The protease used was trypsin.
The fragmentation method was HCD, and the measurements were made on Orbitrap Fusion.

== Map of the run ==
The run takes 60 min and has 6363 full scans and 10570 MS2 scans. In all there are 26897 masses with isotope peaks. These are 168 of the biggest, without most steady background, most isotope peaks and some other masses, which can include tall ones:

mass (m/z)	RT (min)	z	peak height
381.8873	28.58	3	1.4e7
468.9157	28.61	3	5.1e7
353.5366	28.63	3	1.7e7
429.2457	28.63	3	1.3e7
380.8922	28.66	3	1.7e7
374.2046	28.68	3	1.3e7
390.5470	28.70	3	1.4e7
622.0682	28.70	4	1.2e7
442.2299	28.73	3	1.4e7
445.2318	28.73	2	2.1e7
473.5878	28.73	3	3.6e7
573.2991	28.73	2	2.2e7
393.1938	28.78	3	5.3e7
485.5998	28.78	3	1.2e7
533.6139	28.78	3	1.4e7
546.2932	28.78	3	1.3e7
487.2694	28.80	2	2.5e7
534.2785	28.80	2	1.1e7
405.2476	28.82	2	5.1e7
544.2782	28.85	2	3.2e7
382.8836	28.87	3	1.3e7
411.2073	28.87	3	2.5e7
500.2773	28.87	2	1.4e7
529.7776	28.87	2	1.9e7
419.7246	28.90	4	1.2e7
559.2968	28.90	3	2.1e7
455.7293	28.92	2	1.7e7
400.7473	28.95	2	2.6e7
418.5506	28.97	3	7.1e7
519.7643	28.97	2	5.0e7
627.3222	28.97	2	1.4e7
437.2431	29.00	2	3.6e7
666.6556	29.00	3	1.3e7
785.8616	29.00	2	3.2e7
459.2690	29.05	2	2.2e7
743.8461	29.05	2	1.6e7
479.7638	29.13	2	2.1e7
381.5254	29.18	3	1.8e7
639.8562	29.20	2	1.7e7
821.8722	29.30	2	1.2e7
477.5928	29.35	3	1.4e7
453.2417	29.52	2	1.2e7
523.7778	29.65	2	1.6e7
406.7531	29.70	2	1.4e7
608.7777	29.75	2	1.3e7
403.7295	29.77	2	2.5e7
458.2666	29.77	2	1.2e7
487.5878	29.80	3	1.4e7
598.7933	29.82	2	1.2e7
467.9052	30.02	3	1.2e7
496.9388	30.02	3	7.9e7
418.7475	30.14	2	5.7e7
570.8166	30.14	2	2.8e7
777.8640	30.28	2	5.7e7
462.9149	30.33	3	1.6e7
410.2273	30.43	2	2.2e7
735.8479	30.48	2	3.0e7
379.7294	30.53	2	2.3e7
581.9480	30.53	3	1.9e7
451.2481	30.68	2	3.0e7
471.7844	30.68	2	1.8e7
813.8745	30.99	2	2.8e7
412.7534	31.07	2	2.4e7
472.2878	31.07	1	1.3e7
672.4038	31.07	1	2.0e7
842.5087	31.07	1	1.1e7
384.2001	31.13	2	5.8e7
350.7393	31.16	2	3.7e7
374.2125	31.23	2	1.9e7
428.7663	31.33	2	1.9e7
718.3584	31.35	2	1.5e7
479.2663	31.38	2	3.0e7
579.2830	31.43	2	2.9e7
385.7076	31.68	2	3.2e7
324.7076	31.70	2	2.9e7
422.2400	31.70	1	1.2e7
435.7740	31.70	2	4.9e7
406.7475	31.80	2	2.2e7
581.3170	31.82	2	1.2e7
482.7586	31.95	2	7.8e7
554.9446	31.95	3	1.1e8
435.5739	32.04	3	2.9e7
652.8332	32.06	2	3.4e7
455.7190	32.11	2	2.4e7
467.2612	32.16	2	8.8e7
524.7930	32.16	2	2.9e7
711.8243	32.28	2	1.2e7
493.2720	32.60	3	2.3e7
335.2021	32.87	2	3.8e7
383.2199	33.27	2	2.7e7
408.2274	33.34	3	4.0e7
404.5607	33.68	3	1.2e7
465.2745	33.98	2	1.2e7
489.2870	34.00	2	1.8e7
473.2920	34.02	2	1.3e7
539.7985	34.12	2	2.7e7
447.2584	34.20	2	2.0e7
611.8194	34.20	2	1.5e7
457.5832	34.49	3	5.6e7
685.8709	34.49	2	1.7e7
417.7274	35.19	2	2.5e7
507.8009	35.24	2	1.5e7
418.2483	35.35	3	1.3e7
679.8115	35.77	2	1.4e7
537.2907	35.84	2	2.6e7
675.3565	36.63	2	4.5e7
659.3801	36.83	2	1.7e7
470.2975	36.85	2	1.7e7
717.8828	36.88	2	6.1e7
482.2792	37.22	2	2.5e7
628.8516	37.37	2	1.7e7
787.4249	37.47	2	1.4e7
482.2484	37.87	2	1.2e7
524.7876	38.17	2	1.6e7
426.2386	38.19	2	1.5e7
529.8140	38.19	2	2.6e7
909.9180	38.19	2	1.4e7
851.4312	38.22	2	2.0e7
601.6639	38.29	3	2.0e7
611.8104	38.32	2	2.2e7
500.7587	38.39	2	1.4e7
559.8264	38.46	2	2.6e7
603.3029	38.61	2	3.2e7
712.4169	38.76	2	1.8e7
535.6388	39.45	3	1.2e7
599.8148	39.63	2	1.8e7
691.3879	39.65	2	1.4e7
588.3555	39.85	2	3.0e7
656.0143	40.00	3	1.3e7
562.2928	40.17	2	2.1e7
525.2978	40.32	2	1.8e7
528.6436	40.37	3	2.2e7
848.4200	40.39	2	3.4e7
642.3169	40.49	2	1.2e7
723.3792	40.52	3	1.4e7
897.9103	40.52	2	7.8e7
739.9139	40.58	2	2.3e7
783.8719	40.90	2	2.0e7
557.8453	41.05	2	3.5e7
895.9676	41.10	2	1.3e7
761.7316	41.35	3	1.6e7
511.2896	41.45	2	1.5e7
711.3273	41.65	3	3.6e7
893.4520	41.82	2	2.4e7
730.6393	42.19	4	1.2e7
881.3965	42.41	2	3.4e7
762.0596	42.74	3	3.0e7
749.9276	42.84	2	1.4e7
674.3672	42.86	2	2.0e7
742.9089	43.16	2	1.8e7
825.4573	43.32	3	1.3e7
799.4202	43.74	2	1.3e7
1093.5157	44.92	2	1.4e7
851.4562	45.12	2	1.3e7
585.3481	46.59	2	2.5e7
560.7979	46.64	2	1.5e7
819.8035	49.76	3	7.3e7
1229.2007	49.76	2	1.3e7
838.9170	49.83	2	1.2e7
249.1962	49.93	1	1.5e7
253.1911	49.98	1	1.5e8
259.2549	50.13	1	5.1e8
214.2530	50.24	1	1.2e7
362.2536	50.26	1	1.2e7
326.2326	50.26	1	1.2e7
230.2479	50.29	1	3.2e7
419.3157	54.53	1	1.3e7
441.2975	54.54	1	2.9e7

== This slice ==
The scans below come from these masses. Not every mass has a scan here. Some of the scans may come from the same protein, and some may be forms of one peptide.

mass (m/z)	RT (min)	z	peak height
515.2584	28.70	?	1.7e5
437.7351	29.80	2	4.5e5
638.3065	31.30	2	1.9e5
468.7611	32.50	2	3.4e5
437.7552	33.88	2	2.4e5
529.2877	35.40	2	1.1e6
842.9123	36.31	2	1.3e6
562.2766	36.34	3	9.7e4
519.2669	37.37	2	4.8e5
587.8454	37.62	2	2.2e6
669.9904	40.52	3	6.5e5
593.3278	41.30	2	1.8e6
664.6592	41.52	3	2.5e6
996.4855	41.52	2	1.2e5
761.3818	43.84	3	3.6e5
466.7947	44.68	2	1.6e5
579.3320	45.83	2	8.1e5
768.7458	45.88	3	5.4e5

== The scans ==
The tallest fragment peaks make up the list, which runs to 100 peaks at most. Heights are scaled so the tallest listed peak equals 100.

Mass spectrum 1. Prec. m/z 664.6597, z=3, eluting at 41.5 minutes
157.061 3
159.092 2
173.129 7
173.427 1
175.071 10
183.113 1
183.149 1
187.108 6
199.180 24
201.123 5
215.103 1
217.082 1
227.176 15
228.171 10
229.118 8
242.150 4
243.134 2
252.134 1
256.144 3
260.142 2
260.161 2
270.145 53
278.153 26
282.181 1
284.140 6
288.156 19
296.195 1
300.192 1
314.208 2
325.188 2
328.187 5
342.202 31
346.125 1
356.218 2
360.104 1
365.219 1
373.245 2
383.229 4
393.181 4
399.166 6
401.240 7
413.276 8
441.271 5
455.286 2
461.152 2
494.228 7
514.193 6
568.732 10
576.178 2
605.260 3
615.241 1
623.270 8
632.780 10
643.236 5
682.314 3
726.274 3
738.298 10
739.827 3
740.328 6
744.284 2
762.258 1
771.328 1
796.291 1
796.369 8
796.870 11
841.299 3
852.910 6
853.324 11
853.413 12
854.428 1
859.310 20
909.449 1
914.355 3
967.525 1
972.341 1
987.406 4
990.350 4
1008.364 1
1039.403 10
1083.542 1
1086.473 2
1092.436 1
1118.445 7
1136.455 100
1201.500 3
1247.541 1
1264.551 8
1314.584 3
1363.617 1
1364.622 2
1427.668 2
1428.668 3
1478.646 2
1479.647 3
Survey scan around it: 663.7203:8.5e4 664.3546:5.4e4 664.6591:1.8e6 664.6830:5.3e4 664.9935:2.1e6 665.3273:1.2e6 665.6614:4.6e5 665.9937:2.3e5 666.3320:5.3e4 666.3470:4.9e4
First choice: SSILLDVKPWDDETDMK
P(correct): 99%
Not ruled out: none found
Fragment ions: 1136.46 -> y9; 270.15 -> b3-18; 342.20 -> int(LLD); 278.15 -> y2; 199.18 -> int(IL-28); 288.16 -> b3; 227.18 -> int(IL); 796.87 -> y13^2+ iso1; 853.32 -> y7; 738.30 -> y6; 228.17 -> int(VK); 632.78 -> y10^2+; 175.07 -> b2; 568.73 -> y9^2+; 1039.40 -> y8; 1264.55 -> y10; 229.12 -> int(LD); 623.27 -> y5; 796.37 -> y13^2+; 401.24 -> b4; 173.13 -> int(SI-28); 494.23 -> y4; 1118.45 -> y9-18; 514.19 -> int(PWDD); 399.17 -> int(PWD); 740.33 -> y12^2+ iso1; 852.91 -> y14^2+; 284.14 -> int(PW); 187.11 -> int(DV-28); 441.27 -> int(LLDV); 328.19 -> int(LDV); 201.12 -> int(SI); 643.24 -> int(PWDDE); 393.18 -> y3; 383.23 -> b4-18; 157.06 -> b2-18; 739.83 -> y12^2+; 682.31 -> y11^2+; 256.14 -> int(PW-28); 1479.65 -> y12 iso1; 605.26 -> y5-18; 159.09 -> imm. W; 314.21 -> int(SIL); 1478.65 -> y12; 260.14 -> y2-18; 744.28 -> int(PWDDET); 455.29 -> int(ILLD); 1364.62 -> y11 iso1; 373.25 -> a4; 260.16 -> a3; 461.15 -> int(DDET); 909.45 -> y15^2+; 215.10 -> int(DV); 1363.62 -> y11; 346.13 -> int(DET); 183.11 -> int(SI-18); 360.10 -> int(DDE); 296.20 -> int(SIL-18); 217.08 -> int(TD)

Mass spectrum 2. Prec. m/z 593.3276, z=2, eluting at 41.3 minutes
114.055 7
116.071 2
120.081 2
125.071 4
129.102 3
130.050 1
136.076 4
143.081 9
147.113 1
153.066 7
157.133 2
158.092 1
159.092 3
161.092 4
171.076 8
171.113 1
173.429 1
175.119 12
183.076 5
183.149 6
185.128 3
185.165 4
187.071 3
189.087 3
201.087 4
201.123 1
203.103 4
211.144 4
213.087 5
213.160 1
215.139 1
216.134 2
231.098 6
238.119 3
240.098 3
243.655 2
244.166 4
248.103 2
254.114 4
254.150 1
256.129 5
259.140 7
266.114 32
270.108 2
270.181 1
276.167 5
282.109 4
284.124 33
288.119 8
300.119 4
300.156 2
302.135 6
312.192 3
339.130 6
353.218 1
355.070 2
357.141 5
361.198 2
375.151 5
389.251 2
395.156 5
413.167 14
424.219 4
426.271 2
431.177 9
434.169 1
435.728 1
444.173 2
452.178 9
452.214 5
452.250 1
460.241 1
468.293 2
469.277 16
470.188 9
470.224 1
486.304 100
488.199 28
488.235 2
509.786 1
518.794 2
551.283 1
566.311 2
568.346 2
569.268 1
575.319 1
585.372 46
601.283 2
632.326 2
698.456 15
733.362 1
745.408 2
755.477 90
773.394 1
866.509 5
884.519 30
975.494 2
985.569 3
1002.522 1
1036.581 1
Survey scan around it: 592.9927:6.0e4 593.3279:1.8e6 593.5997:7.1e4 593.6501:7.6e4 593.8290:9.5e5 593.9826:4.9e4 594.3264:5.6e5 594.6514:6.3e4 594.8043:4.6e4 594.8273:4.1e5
First choice: (+42.01)-ASTEGLVPITR
P(correct): 99%
Not ruled out: none found
Fragment ions: 486.30 -> y4; 755.48 -> y7; 585.37 -> y5; 284.12 -> b3-18; 884.52 -> y8; 488.20 -> b5; 469.28 -> y4-17; 698.46 -> y6; 413.17 -> b4-18; 175.12 -> y1; 431.18 -> b4; 470.19 -> b5-18; 171.08 -> int(ST-18); 288.12 -> int(TEG); 259.14 -> y2-17; 114.06 -> b1; 302.14 -> b3; 183.15 -> int(PI-28); 231.10 -> int(TE); 183.08 -> b2-18; 276.17 -> y2; 866.51 -> y8-18; 375.15 -> int(STEG); 213.09 -> int(TE-18); 201.09 -> b2; 161.09 -> int(ST-28); 211.14 -> int(PI); 185.17 -> int(LV-28); 203.10 -> int(TE-28); 189.09 -> int(ST); 312.19 -> int(PIT); 985.57 -> y9; 187.07 -> int(EG); 300.16 -> int(EGL); 601.28 -> b6; 568.35 -> y5-17; 468.29 -> y4-18; 270.11 -> int(TEG-18); 389.25 -> y3; 171.11 -> int(GL); 213.16 -> int(LV); 270.18 -> int(GLV); 215.14 -> int(IT); 158.09 -> y1-17

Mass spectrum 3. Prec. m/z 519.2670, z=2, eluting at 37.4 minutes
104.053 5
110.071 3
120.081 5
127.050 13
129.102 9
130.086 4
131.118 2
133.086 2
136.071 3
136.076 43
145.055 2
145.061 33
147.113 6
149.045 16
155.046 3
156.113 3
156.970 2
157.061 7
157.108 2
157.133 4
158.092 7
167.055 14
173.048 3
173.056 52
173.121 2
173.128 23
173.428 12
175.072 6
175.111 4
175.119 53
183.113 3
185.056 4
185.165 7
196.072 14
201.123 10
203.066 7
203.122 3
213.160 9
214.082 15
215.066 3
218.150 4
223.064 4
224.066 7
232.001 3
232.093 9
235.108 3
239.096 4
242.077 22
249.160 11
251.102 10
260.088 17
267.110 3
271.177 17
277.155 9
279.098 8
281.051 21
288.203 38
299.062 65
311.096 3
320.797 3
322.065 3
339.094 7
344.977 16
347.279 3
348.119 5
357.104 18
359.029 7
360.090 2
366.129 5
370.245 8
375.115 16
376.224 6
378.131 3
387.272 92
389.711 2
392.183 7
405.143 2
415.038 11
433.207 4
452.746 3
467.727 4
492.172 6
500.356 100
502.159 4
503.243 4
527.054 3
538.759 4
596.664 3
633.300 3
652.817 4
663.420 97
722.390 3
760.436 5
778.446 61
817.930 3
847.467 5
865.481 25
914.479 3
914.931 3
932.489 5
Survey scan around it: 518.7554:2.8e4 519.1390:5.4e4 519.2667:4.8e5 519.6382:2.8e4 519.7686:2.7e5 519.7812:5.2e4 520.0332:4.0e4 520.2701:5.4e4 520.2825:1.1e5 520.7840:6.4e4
First choice: DGSDYIVLR
P(correct): 99%
Not ruled out: none found
Fragment ions: 500.36 -> y4; 663.42 -> y5; 387.27 -> y3; 778.45 -> y6; 175.12 -> y1; 173.06 -> b2; 136.08 -> imm. Y; 288.20 -> y2; 145.06 -> a2; 865.48 -> y7; 242.08 -> b3-18; 357.10 -> b4-18; 271.18 -> y2-17; 260.09 -> b3; 375.12 -> b4; 249.16 -> int(YI-28); 251.10 -> int(DY-28); 213.16 -> int(IV); 277.16 -> int(YI); 232.09 -> a3; 370.25 -> y3-17; 279.10 -> int(DY); 203.07 -> int(SD); 392.18 -> int(DYI); 185.17 -> int(IV-28); 158.09 -> y1-17; 175.07 -> int(SD-28); 376.22 -> int(YIV); 366.13 -> int(SDY); 760.44 -> y6-18; 847.47 -> y7-18; 348.12 -> int(SDY-18); 185.06 -> int(SD-18); 452.75 -> y8-18^2+; 155.05 -> b2-18; 157.11 -> y1-18

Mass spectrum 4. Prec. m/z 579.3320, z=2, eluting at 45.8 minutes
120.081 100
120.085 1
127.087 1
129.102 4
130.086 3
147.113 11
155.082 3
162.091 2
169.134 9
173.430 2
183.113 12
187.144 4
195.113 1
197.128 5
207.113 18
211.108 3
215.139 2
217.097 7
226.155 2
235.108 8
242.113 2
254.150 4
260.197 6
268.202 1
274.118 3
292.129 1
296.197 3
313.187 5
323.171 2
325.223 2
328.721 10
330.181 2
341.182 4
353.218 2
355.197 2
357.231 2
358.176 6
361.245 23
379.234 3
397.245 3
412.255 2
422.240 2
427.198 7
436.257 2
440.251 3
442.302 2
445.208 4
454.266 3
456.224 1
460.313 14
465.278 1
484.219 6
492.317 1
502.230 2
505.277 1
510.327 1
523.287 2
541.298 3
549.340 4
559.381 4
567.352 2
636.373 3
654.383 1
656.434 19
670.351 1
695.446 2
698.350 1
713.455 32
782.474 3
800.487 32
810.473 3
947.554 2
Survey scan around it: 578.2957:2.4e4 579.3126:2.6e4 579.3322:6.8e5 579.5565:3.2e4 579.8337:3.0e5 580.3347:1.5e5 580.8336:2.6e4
First choice: (-17.03)-QVFSGPIVTVK
P(correct): 80%
Not ruled out: (-17.03)-QVFSGPVITVK - 20%
The order of two neighbouring residues is in doubt.
Fragment ions for the first candidate: 120.08 -> imm. F; 713.46 -> y7; 800.49 -> y8; 656.43 -> y6; 207.11 -> int(FS-28); 183.11 -> a2; 147.11 -> y1; 328.72 -> y6^2+; 235.11 -> int(FS); 217.10 -> int(FS-18); 427.20 -> b4-18; 358.18 -> b3; 484.22 -> b5-18; 559.38 -> y5; 445.21 -> b4; 129.10 -> y1-18; 782.47 -> y8-18; 274.12 -> int(FSG-18); 211.11 -> b2; 130.09 -> y1-17; 155.08 -> int(GP); 502.23 -> b5; 357.23 -> y7^2+; 947.55 -> y9; 330.18 -> a3; 695.45 -> y7-18; 242.11 -> int(SGP); 355.20 -> int(SGPI); 292.13 -> int(FSG); 127.09 -> int(GP-28); 465.28 -> y9-18^2+; 510.33 -> int(PIVTV)

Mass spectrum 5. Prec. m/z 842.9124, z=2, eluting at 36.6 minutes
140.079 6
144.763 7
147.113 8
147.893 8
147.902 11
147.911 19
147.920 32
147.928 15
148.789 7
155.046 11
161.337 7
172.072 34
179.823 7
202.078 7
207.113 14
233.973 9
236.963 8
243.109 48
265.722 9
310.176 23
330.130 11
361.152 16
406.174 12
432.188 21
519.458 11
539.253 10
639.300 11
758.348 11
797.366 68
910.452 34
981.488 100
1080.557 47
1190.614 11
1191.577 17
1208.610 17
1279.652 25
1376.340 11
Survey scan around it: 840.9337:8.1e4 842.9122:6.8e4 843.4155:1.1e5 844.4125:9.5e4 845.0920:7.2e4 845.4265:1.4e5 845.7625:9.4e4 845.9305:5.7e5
First choice: GNGYAQIAIGTDDVYK
P(correct): 90%
Not ruled out: none found
Fragment ions: 981.49 -> y9; 797.37 -> y7; 910.45 -> y8; 172.07 -> b2; 310.18 -> y2; 406.17 -> int(NGYA); 639.30 -> y5; 758.35 -> b8-17; 155.05 -> b2-17; 330.13 -> int(DDV); 147.11 -> y1

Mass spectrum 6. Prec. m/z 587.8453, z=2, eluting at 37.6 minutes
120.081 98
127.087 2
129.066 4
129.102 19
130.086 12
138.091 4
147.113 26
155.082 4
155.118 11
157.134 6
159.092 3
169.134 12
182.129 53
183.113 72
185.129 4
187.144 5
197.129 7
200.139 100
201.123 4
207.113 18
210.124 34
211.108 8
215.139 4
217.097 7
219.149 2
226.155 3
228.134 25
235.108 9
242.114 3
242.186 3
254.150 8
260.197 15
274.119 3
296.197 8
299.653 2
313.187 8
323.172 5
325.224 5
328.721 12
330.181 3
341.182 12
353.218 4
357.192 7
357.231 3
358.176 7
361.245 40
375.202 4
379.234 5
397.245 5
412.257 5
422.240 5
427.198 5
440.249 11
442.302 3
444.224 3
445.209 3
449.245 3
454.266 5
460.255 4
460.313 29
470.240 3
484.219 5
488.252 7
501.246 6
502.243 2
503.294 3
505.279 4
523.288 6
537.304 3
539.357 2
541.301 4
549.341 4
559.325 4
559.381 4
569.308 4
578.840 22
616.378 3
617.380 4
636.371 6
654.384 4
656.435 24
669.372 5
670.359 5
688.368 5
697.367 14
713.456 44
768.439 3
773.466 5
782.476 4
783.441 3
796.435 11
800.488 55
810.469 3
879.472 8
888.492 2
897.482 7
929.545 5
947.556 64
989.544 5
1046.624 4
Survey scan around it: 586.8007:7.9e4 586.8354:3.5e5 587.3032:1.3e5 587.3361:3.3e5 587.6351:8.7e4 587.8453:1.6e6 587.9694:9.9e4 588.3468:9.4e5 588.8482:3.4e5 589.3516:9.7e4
First choice: QVFSGPVITVK
P(correct): 40%
Not ruled out: QVFSGPIVTVK - 35%; something unlisted - 25%
The order of two neighbouring residues is in doubt.
Fragment ions for the first candidate: 200.14 -> a2; 120.08 -> imm. F; 183.11 -> int(TV-18); 947.56 -> y9; 800.49 -> y8; 713.46 -> y7; 210.12 -> b2-18; 460.31 -> y4; 147.11 -> y1; 228.13 -> b2; 656.44 -> y6; 578.84 -> p-18^2+; 129.10 -> y1-18; 207.11 -> int(FS-28); 697.37 -> b7-18; 341.18 -> int(SGPV); 328.72 -> y6^2+; 169.13 -> int(PV-28); 130.09 -> y1-17; 235.11 -> int(FS); 211.11 -> b2-17; 254.15 -> int(GPV); 197.13 -> int(PV); 217.10 -> int(FS-18); 358.18 -> b3-17; 357.19 -> b3-18; 501.25 -> b5-18; 187.14 -> int(IT-28); 929.55 -> y9-18; 1046.62 -> y10; 782.48 -> y8-18; 559.38 -> y5; 201.12 -> int(TV); 375.20 -> b3; 215.14 -> int(IT); 155.08 -> int(GP); 444.22 -> b4-18; 242.11 -> int(SGP); 442.30 -> y4-18; 357.23 -> y7^2+; 445.21 -> b4-17; 127.09 -> int(GP-28)

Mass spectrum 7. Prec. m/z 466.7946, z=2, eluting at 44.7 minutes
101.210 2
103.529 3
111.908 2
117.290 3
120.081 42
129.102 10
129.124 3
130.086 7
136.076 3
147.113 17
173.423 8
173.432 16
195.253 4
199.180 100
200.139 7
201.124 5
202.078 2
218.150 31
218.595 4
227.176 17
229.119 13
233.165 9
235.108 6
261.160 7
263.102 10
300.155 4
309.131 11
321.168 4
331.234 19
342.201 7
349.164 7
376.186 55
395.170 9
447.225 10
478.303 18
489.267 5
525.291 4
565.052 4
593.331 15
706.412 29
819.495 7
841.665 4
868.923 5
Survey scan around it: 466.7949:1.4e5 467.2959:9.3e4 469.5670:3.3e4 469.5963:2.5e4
First choice: LIIDFLAK
P(correct): 99%
Not ruled out: none found
Fragment ions: 199.18 -> a2; 376.19 -> int(IDF); 120.08 -> imm. F; 218.15 -> y2; 706.41 -> y6; 331.23 -> y3; 478.30 -> y4; 227.18 -> b2; 147.11 -> y1; 593.33 -> y5; 229.12 -> int(ID); 447.23 -> int(DFLA); 129.10 -> y1-18; 263.10 -> int(DF); 233.17 -> int(FL-28); 261.16 -> int(FL); 342.20 -> int(IID); 819.50 -> y7; 200.14 -> y2-18; 130.09 -> y1-17; 235.11 -> int(DF-28); 201.12 -> y2-17

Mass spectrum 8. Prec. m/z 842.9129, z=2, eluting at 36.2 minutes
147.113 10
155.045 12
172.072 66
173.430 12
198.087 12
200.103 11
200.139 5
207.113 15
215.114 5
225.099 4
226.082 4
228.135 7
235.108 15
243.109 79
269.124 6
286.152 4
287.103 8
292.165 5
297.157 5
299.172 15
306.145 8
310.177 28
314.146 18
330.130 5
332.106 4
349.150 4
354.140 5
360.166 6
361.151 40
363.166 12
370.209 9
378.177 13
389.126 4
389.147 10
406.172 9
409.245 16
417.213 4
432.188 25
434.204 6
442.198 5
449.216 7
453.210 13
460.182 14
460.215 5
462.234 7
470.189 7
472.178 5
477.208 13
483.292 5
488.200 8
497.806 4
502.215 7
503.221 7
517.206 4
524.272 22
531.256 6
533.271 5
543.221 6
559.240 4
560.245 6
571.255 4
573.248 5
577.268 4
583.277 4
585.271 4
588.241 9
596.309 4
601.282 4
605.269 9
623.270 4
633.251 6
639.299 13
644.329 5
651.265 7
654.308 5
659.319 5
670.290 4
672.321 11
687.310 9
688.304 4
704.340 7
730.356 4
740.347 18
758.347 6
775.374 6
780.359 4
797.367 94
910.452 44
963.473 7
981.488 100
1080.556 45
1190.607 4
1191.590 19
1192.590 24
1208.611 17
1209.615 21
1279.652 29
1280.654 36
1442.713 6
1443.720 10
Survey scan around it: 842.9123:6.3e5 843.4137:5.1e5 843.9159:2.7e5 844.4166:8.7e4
The same precursor as scan 5 and at about the same time. Shared peaks include scan 5's b2, y1, y2, y5, y7, y8 and y9.
First choice: GNGYAQIAIGTDDVYK
P(correct): 99%
Not ruled out: none found
Fragment ions: 981.49 -> y9; 797.37 -> y7; 172.07 -> b2; 910.45 -> y8; 310.18 -> y2; 524.27 -> y4; 740.35 -> y6; 409.25 -> y3; 639.30 -> y5; 363.17 -> int(YAQ); 155.05 -> b2-17; 147.11 -> y1; 687.31 -> b7-17; 406.17 -> int(NGYA); 704.34 -> b7; 963.47 -> y9-18; 758.35 -> b8-17; 775.37 -> b8; 292.17 -> y2-18; 330.13 -> int(DDV); 332.11 -> int(TDD)

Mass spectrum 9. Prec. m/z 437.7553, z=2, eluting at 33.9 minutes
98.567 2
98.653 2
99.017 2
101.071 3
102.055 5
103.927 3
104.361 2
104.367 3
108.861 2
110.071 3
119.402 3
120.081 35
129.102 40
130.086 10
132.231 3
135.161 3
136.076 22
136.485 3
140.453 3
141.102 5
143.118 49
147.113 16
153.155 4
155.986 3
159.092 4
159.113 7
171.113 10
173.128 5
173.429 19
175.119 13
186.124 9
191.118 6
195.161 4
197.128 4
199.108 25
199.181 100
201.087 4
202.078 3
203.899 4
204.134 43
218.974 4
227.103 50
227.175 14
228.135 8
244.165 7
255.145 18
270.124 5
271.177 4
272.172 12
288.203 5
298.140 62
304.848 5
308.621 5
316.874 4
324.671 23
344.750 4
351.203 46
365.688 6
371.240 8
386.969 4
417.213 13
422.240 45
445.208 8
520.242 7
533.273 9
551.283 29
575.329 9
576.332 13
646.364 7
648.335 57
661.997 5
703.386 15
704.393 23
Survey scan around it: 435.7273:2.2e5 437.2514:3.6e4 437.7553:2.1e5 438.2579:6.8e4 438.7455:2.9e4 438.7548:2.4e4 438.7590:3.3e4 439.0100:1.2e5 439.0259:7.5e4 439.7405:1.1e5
First choice: ILPEAFGK
P(correct): 95%
Not ruled out: none found
Fragment ions: 199.18 -> a2; 298.14 -> int(PEA); 648.34 -> y6; 227.10 -> int(PE); 351.20 -> y3; 422.24 -> y4; 204.13 -> y2; 129.10 -> y1-18; 120.08 -> imm. F; 551.28 -> y5; 199.11 -> int(PE-28); 324.67 -> y6^2+; 147.11 -> y1; 227.18 -> b2; 130.09 -> y1-17; 186.12 -> y2-18; 533.27 -> y5-18; 445.21 -> int(PEAF); 102.06 -> imm. E; 201.09 -> int(EA)

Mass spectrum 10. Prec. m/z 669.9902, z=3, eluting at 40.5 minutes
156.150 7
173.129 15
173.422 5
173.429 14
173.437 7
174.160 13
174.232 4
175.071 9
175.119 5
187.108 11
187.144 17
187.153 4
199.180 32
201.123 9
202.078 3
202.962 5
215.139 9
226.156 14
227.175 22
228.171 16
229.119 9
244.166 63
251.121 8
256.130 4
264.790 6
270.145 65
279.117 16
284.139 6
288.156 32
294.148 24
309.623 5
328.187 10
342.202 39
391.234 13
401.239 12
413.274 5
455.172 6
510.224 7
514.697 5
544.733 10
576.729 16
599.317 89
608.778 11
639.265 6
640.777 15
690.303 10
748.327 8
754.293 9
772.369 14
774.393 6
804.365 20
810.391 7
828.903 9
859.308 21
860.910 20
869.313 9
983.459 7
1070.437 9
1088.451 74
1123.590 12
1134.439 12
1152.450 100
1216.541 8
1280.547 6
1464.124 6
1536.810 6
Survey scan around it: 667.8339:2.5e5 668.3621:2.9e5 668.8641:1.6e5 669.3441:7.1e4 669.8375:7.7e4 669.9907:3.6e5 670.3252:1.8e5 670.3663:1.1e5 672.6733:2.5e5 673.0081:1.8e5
Relative to scan 1, this peptide measures about 15.99 Da heavier. Recurring here: scan 1's b2, b3 and b4. Moved by the same mass: that scan's y2 to 294.15, y4 to 510.22, y5 to 639.27, y6 to 754.29, y7 to 869.31.
First choice: SSILLDVKPWDDETDM(+15.99)K
P(correct): 99%
Not ruled out: none found
Fragment ions: 1152.45 -> y9; 1088.45 -> y9-64; 270.15 -> b3-18; 342.20 -> int(LLD); 288.16 -> b3; 294.15 -> y2; 860.91 -> y14^2+; 804.37 -> y13^2+; 576.73 -> y9^2+; 640.78 -> y10^2+; 772.37 -> y13-64^2+; 401.24 -> b4; 1134.44 -> y9-18; 608.78 -> y10-64^2+; 328.19 -> int(LDV); 544.73 -> y9-64^2+; 869.31 -> y7; 754.29 -> y6; 175.07 -> b2; 1216.54 -> y10-64; 510.22 -> y4; 639.27 -> y5; 1280.55 -> y10

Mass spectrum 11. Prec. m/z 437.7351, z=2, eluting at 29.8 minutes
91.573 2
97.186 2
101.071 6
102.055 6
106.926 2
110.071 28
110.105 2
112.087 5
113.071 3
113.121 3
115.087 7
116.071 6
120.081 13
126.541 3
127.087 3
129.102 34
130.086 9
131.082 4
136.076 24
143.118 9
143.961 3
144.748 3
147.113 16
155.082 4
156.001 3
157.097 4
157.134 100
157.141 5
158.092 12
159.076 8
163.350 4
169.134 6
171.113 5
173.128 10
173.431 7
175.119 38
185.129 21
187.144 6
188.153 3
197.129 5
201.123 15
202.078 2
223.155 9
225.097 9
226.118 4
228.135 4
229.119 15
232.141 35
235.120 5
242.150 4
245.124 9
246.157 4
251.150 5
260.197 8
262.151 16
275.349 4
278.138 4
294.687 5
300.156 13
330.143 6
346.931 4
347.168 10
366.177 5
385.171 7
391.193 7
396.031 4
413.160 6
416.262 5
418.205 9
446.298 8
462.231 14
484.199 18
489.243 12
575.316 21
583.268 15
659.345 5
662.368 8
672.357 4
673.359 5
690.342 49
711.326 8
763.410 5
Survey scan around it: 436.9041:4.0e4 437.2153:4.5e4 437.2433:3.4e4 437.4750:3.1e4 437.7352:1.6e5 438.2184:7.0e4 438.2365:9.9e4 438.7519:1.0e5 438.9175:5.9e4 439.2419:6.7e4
First choice: AIDLAESR
P(correct): 99%
Not ruled out: none found
Fragment ions: 157.13 -> a2; 690.34 -> y6; 175.12 -> y1; 575.32 -> y5; 185.13 -> b2; 262.15 -> y2; 462.23 -> y4; 300.16 -> b3; 158.09 -> y1-17; 245.12 -> y2-17; 391.19 -> y3; 102.06 -> imm. E; 112.09 -> imm. R-17

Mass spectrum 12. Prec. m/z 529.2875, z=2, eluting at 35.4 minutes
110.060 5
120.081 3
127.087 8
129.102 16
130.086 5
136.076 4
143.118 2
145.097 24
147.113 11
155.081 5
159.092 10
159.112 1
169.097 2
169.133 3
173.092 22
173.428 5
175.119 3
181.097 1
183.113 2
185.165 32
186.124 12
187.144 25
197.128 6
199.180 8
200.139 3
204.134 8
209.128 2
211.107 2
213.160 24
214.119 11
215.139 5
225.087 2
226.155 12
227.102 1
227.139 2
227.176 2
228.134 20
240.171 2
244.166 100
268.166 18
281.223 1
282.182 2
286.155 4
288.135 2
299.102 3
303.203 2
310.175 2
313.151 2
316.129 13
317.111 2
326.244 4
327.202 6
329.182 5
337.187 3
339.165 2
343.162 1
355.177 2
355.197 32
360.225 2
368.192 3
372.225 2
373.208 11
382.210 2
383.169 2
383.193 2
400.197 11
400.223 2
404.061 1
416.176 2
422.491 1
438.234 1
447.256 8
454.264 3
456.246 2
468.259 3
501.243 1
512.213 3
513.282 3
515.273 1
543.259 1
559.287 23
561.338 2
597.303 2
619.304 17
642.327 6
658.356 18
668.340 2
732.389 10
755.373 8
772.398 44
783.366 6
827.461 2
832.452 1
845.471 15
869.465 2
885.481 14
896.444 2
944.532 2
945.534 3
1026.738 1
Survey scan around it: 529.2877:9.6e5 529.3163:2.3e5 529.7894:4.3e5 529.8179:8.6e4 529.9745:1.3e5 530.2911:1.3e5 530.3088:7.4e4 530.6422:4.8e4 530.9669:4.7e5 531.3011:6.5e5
First choice: ATINVWEPK
P(correct): 50%
Not ruled out: ATLNVWEPK - 50%
I/L variants: identical fragment masses.
Fragment ions for the first candidate: 244.17 -> y2; 772.40 -> y6; 355.20 -> y3-18; 187.14 -> int(TI-28); 145.10 -> a2; 559.29 -> y4; 173.09 -> b2; 228.13 -> int(IN); 268.17 -> b3-18; 658.36 -> y5; 129.10 -> y1-18; 885.48 -> y7; 316.13 -> int(WE); 226.16 -> y2-18; 186.12 -> int(NV-28); 214.12 -> int(NV); 147.11 -> y1; 373.21 -> y3; 400.20 -> int(NVW); 159.09 -> imm. W; 755.37 -> y6-17; 327.20 -> int(INV); 197.13 -> int(TI-18); 155.08 -> b2-18; 329.18 -> int(TIN); 130.09 -> y1-17; 215.14 -> int(TI); 286.16 -> int(VW); 200.14 -> int(IN-28); 513.28 -> int(INVW); 383.19 -> b4-17; 288.14 -> int(WE-28); 400.22 -> b4; 668.34 -> b6-17; 227.14 -> y2-17; 372.23 -> a4; 382.21 -> b4-18; 227.10 -> int(EP)

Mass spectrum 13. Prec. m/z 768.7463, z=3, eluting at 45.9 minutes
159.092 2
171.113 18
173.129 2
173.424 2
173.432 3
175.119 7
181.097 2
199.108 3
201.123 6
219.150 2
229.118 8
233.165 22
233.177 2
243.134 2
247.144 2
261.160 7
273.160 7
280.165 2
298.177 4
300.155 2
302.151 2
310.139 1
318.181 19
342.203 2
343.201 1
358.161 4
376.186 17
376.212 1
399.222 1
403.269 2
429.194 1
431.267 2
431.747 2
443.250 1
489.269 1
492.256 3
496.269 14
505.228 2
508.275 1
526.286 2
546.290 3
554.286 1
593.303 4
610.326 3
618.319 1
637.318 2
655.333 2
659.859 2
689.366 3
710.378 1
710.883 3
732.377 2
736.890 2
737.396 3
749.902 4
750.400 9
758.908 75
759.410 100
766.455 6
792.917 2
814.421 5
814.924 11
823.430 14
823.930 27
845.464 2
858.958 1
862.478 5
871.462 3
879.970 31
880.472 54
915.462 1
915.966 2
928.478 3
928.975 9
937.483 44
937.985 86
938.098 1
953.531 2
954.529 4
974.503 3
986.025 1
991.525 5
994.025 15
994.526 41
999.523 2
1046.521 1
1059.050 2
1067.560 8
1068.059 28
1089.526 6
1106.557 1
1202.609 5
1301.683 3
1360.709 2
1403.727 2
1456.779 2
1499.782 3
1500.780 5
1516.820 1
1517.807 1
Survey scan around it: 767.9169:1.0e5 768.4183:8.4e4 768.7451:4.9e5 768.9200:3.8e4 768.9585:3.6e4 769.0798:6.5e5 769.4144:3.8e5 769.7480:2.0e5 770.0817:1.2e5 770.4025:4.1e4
First choice: AVFIDLEPTVIDEIRTGPYR
P(correct): 99%
Not ruled out: none found
Fragment ions: 759.41 -> y13^2+ iso1; 937.99 -> y16^2+ iso1; 758.91 -> y13^2+; 880.47 -> y15^2+ iso1; 937.48 -> y16^2+; 879.97 -> y15^2+; 823.93 -> y14^2+ iso1; 233.17 -> int(FI-28); 318.18 -> b3; 171.11 -> b2; 376.19 -> int(FID); 994.03 -> y17^2+; 823.43 -> y14^2+; 496.27 -> y8^2+; 814.92 -> y14-17^2+; 750.40 -> y13-17^2+; 928.98 -> y16-17^2+; 229.12 -> int(ID); 1067.56 -> y18^2+; 261.16 -> int(FI); 175.12 -> y1; 201.12 -> int(TV); 1089.53 -> y9-17; 814.42 -> y14-18^2+; 1202.61 -> y10-17; 991.53 -> y8; 1500.78 -> y13-17 iso1; 862.48 -> y7; 593.30 -> y5; 298.18 -> int(PTV); 358.16 -> int(DLE); 749.90 -> y13-18^2+; 199.11 -> int(PT); 1499.78 -> y13-17; 610.33 -> y10^2+; 928.48 -> y16-18^2+; 1301.68 -> y11-17; 492.26 -> y4; 871.46 -> y15-17^2+; 974.50 -> y8-17; 546.29 -> b5; 526.29 -> int(PTVID); 732.38 -> y6-17; 181.10 -> int(PT-18); 173.13 -> int(TV-28); 1059.05 -> y18-17^2+; 280.17 -> int(PTV-18); 431.75 -> y7^2+; 845.46 -> y7-17; 247.14 -> int(VF); 431.27 -> b4; 243.13 -> int(LE); 342.20 -> int(IDL); 659.86 -> y11^2+; 655.33 -> int(PTVIDE); 219.15 -> int(VF-28); 403.27 -> a4; 1106.56 -> y9; 710.38 -> y12^2+; 1516.82 -> y13; 489.27 -> int(FIDL)

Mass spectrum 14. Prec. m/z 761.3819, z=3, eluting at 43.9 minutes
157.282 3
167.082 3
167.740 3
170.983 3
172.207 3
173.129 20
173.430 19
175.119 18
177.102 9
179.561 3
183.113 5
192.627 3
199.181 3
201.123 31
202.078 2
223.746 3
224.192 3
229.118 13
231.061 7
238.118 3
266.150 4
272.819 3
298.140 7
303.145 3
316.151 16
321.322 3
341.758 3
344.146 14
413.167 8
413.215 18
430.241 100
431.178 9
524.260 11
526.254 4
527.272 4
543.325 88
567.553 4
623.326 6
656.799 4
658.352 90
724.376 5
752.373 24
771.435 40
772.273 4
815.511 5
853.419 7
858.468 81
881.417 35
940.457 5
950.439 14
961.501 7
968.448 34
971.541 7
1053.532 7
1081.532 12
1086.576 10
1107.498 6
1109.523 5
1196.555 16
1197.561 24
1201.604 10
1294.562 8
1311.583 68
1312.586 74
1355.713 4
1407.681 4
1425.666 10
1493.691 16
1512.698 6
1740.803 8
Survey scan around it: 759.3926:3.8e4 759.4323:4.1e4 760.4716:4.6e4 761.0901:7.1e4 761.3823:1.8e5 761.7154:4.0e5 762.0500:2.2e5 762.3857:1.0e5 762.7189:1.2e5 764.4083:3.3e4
First choice: GFYRVEESLDDLSLDIPSAR
P(correct): 99%
Not ruled out: none found
Fragment ions: 430.24 -> y4; 658.35 -> y6; 543.33 -> y5; 858.47 -> y8; 1312.59 -> b11 iso1; 1311.58 -> b11; 771.44 -> y7; 881.42 -> b7; 968.45 -> b8; 201.12 -> int(SL); 752.37 -> b6; 173.13 -> int(SL-28); 175.12 -> y1; 413.22 -> y4-17; 1196.56 -> b10; 316.15 -> int(SLD); 1493.69 -> b13-18; 344.15 -> int(LDD); 950.44 -> b8-18; 229.12 -> int(VE); 1081.53 -> b9; 524.26 -> b4; 1201.60 -> y11; 1086.58 -> y10; 177.10 -> a2; 431.18 -> int(SLDD); 1294.56 -> b11-17; 231.06 -> int(DD); 853.42 -> a7; 298.14 -> int(SLD-18); 1053.53 -> a9; 623.33 -> b5; 940.46 -> a8; 183.11 -> int(SL-18); 724.38 -> a6

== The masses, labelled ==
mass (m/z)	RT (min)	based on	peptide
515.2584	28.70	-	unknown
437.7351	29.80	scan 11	AIDLAESR
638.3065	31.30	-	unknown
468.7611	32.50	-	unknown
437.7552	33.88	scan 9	ILPEAFGK
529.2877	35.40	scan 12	ATINVWEPK (I or L uncertain)
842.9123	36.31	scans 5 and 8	GNGYAQIAIGTDDVYK
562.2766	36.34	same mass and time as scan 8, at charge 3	GNGYAQIAIGTDDVYK
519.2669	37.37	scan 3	DGSDYIVLR
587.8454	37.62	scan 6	QVFSGPVITVK (only a guess)
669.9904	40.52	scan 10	SSILLDVKPWDDETDM(+15.99)K
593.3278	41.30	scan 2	(+42.01)-ASTEGLVPITR
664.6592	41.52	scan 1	SSILLDVKPWDDETDMK
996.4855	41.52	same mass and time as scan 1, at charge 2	SSILLDVKPWDDETDMK
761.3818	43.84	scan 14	GFYRVEESLDDLSLDIPSAR
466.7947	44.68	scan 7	LIIDFLAK
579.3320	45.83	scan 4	(-17.03)-QVFSGPIVTVK (uncertain)
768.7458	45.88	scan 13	AVFIDLEPTVIDEIRTGPYR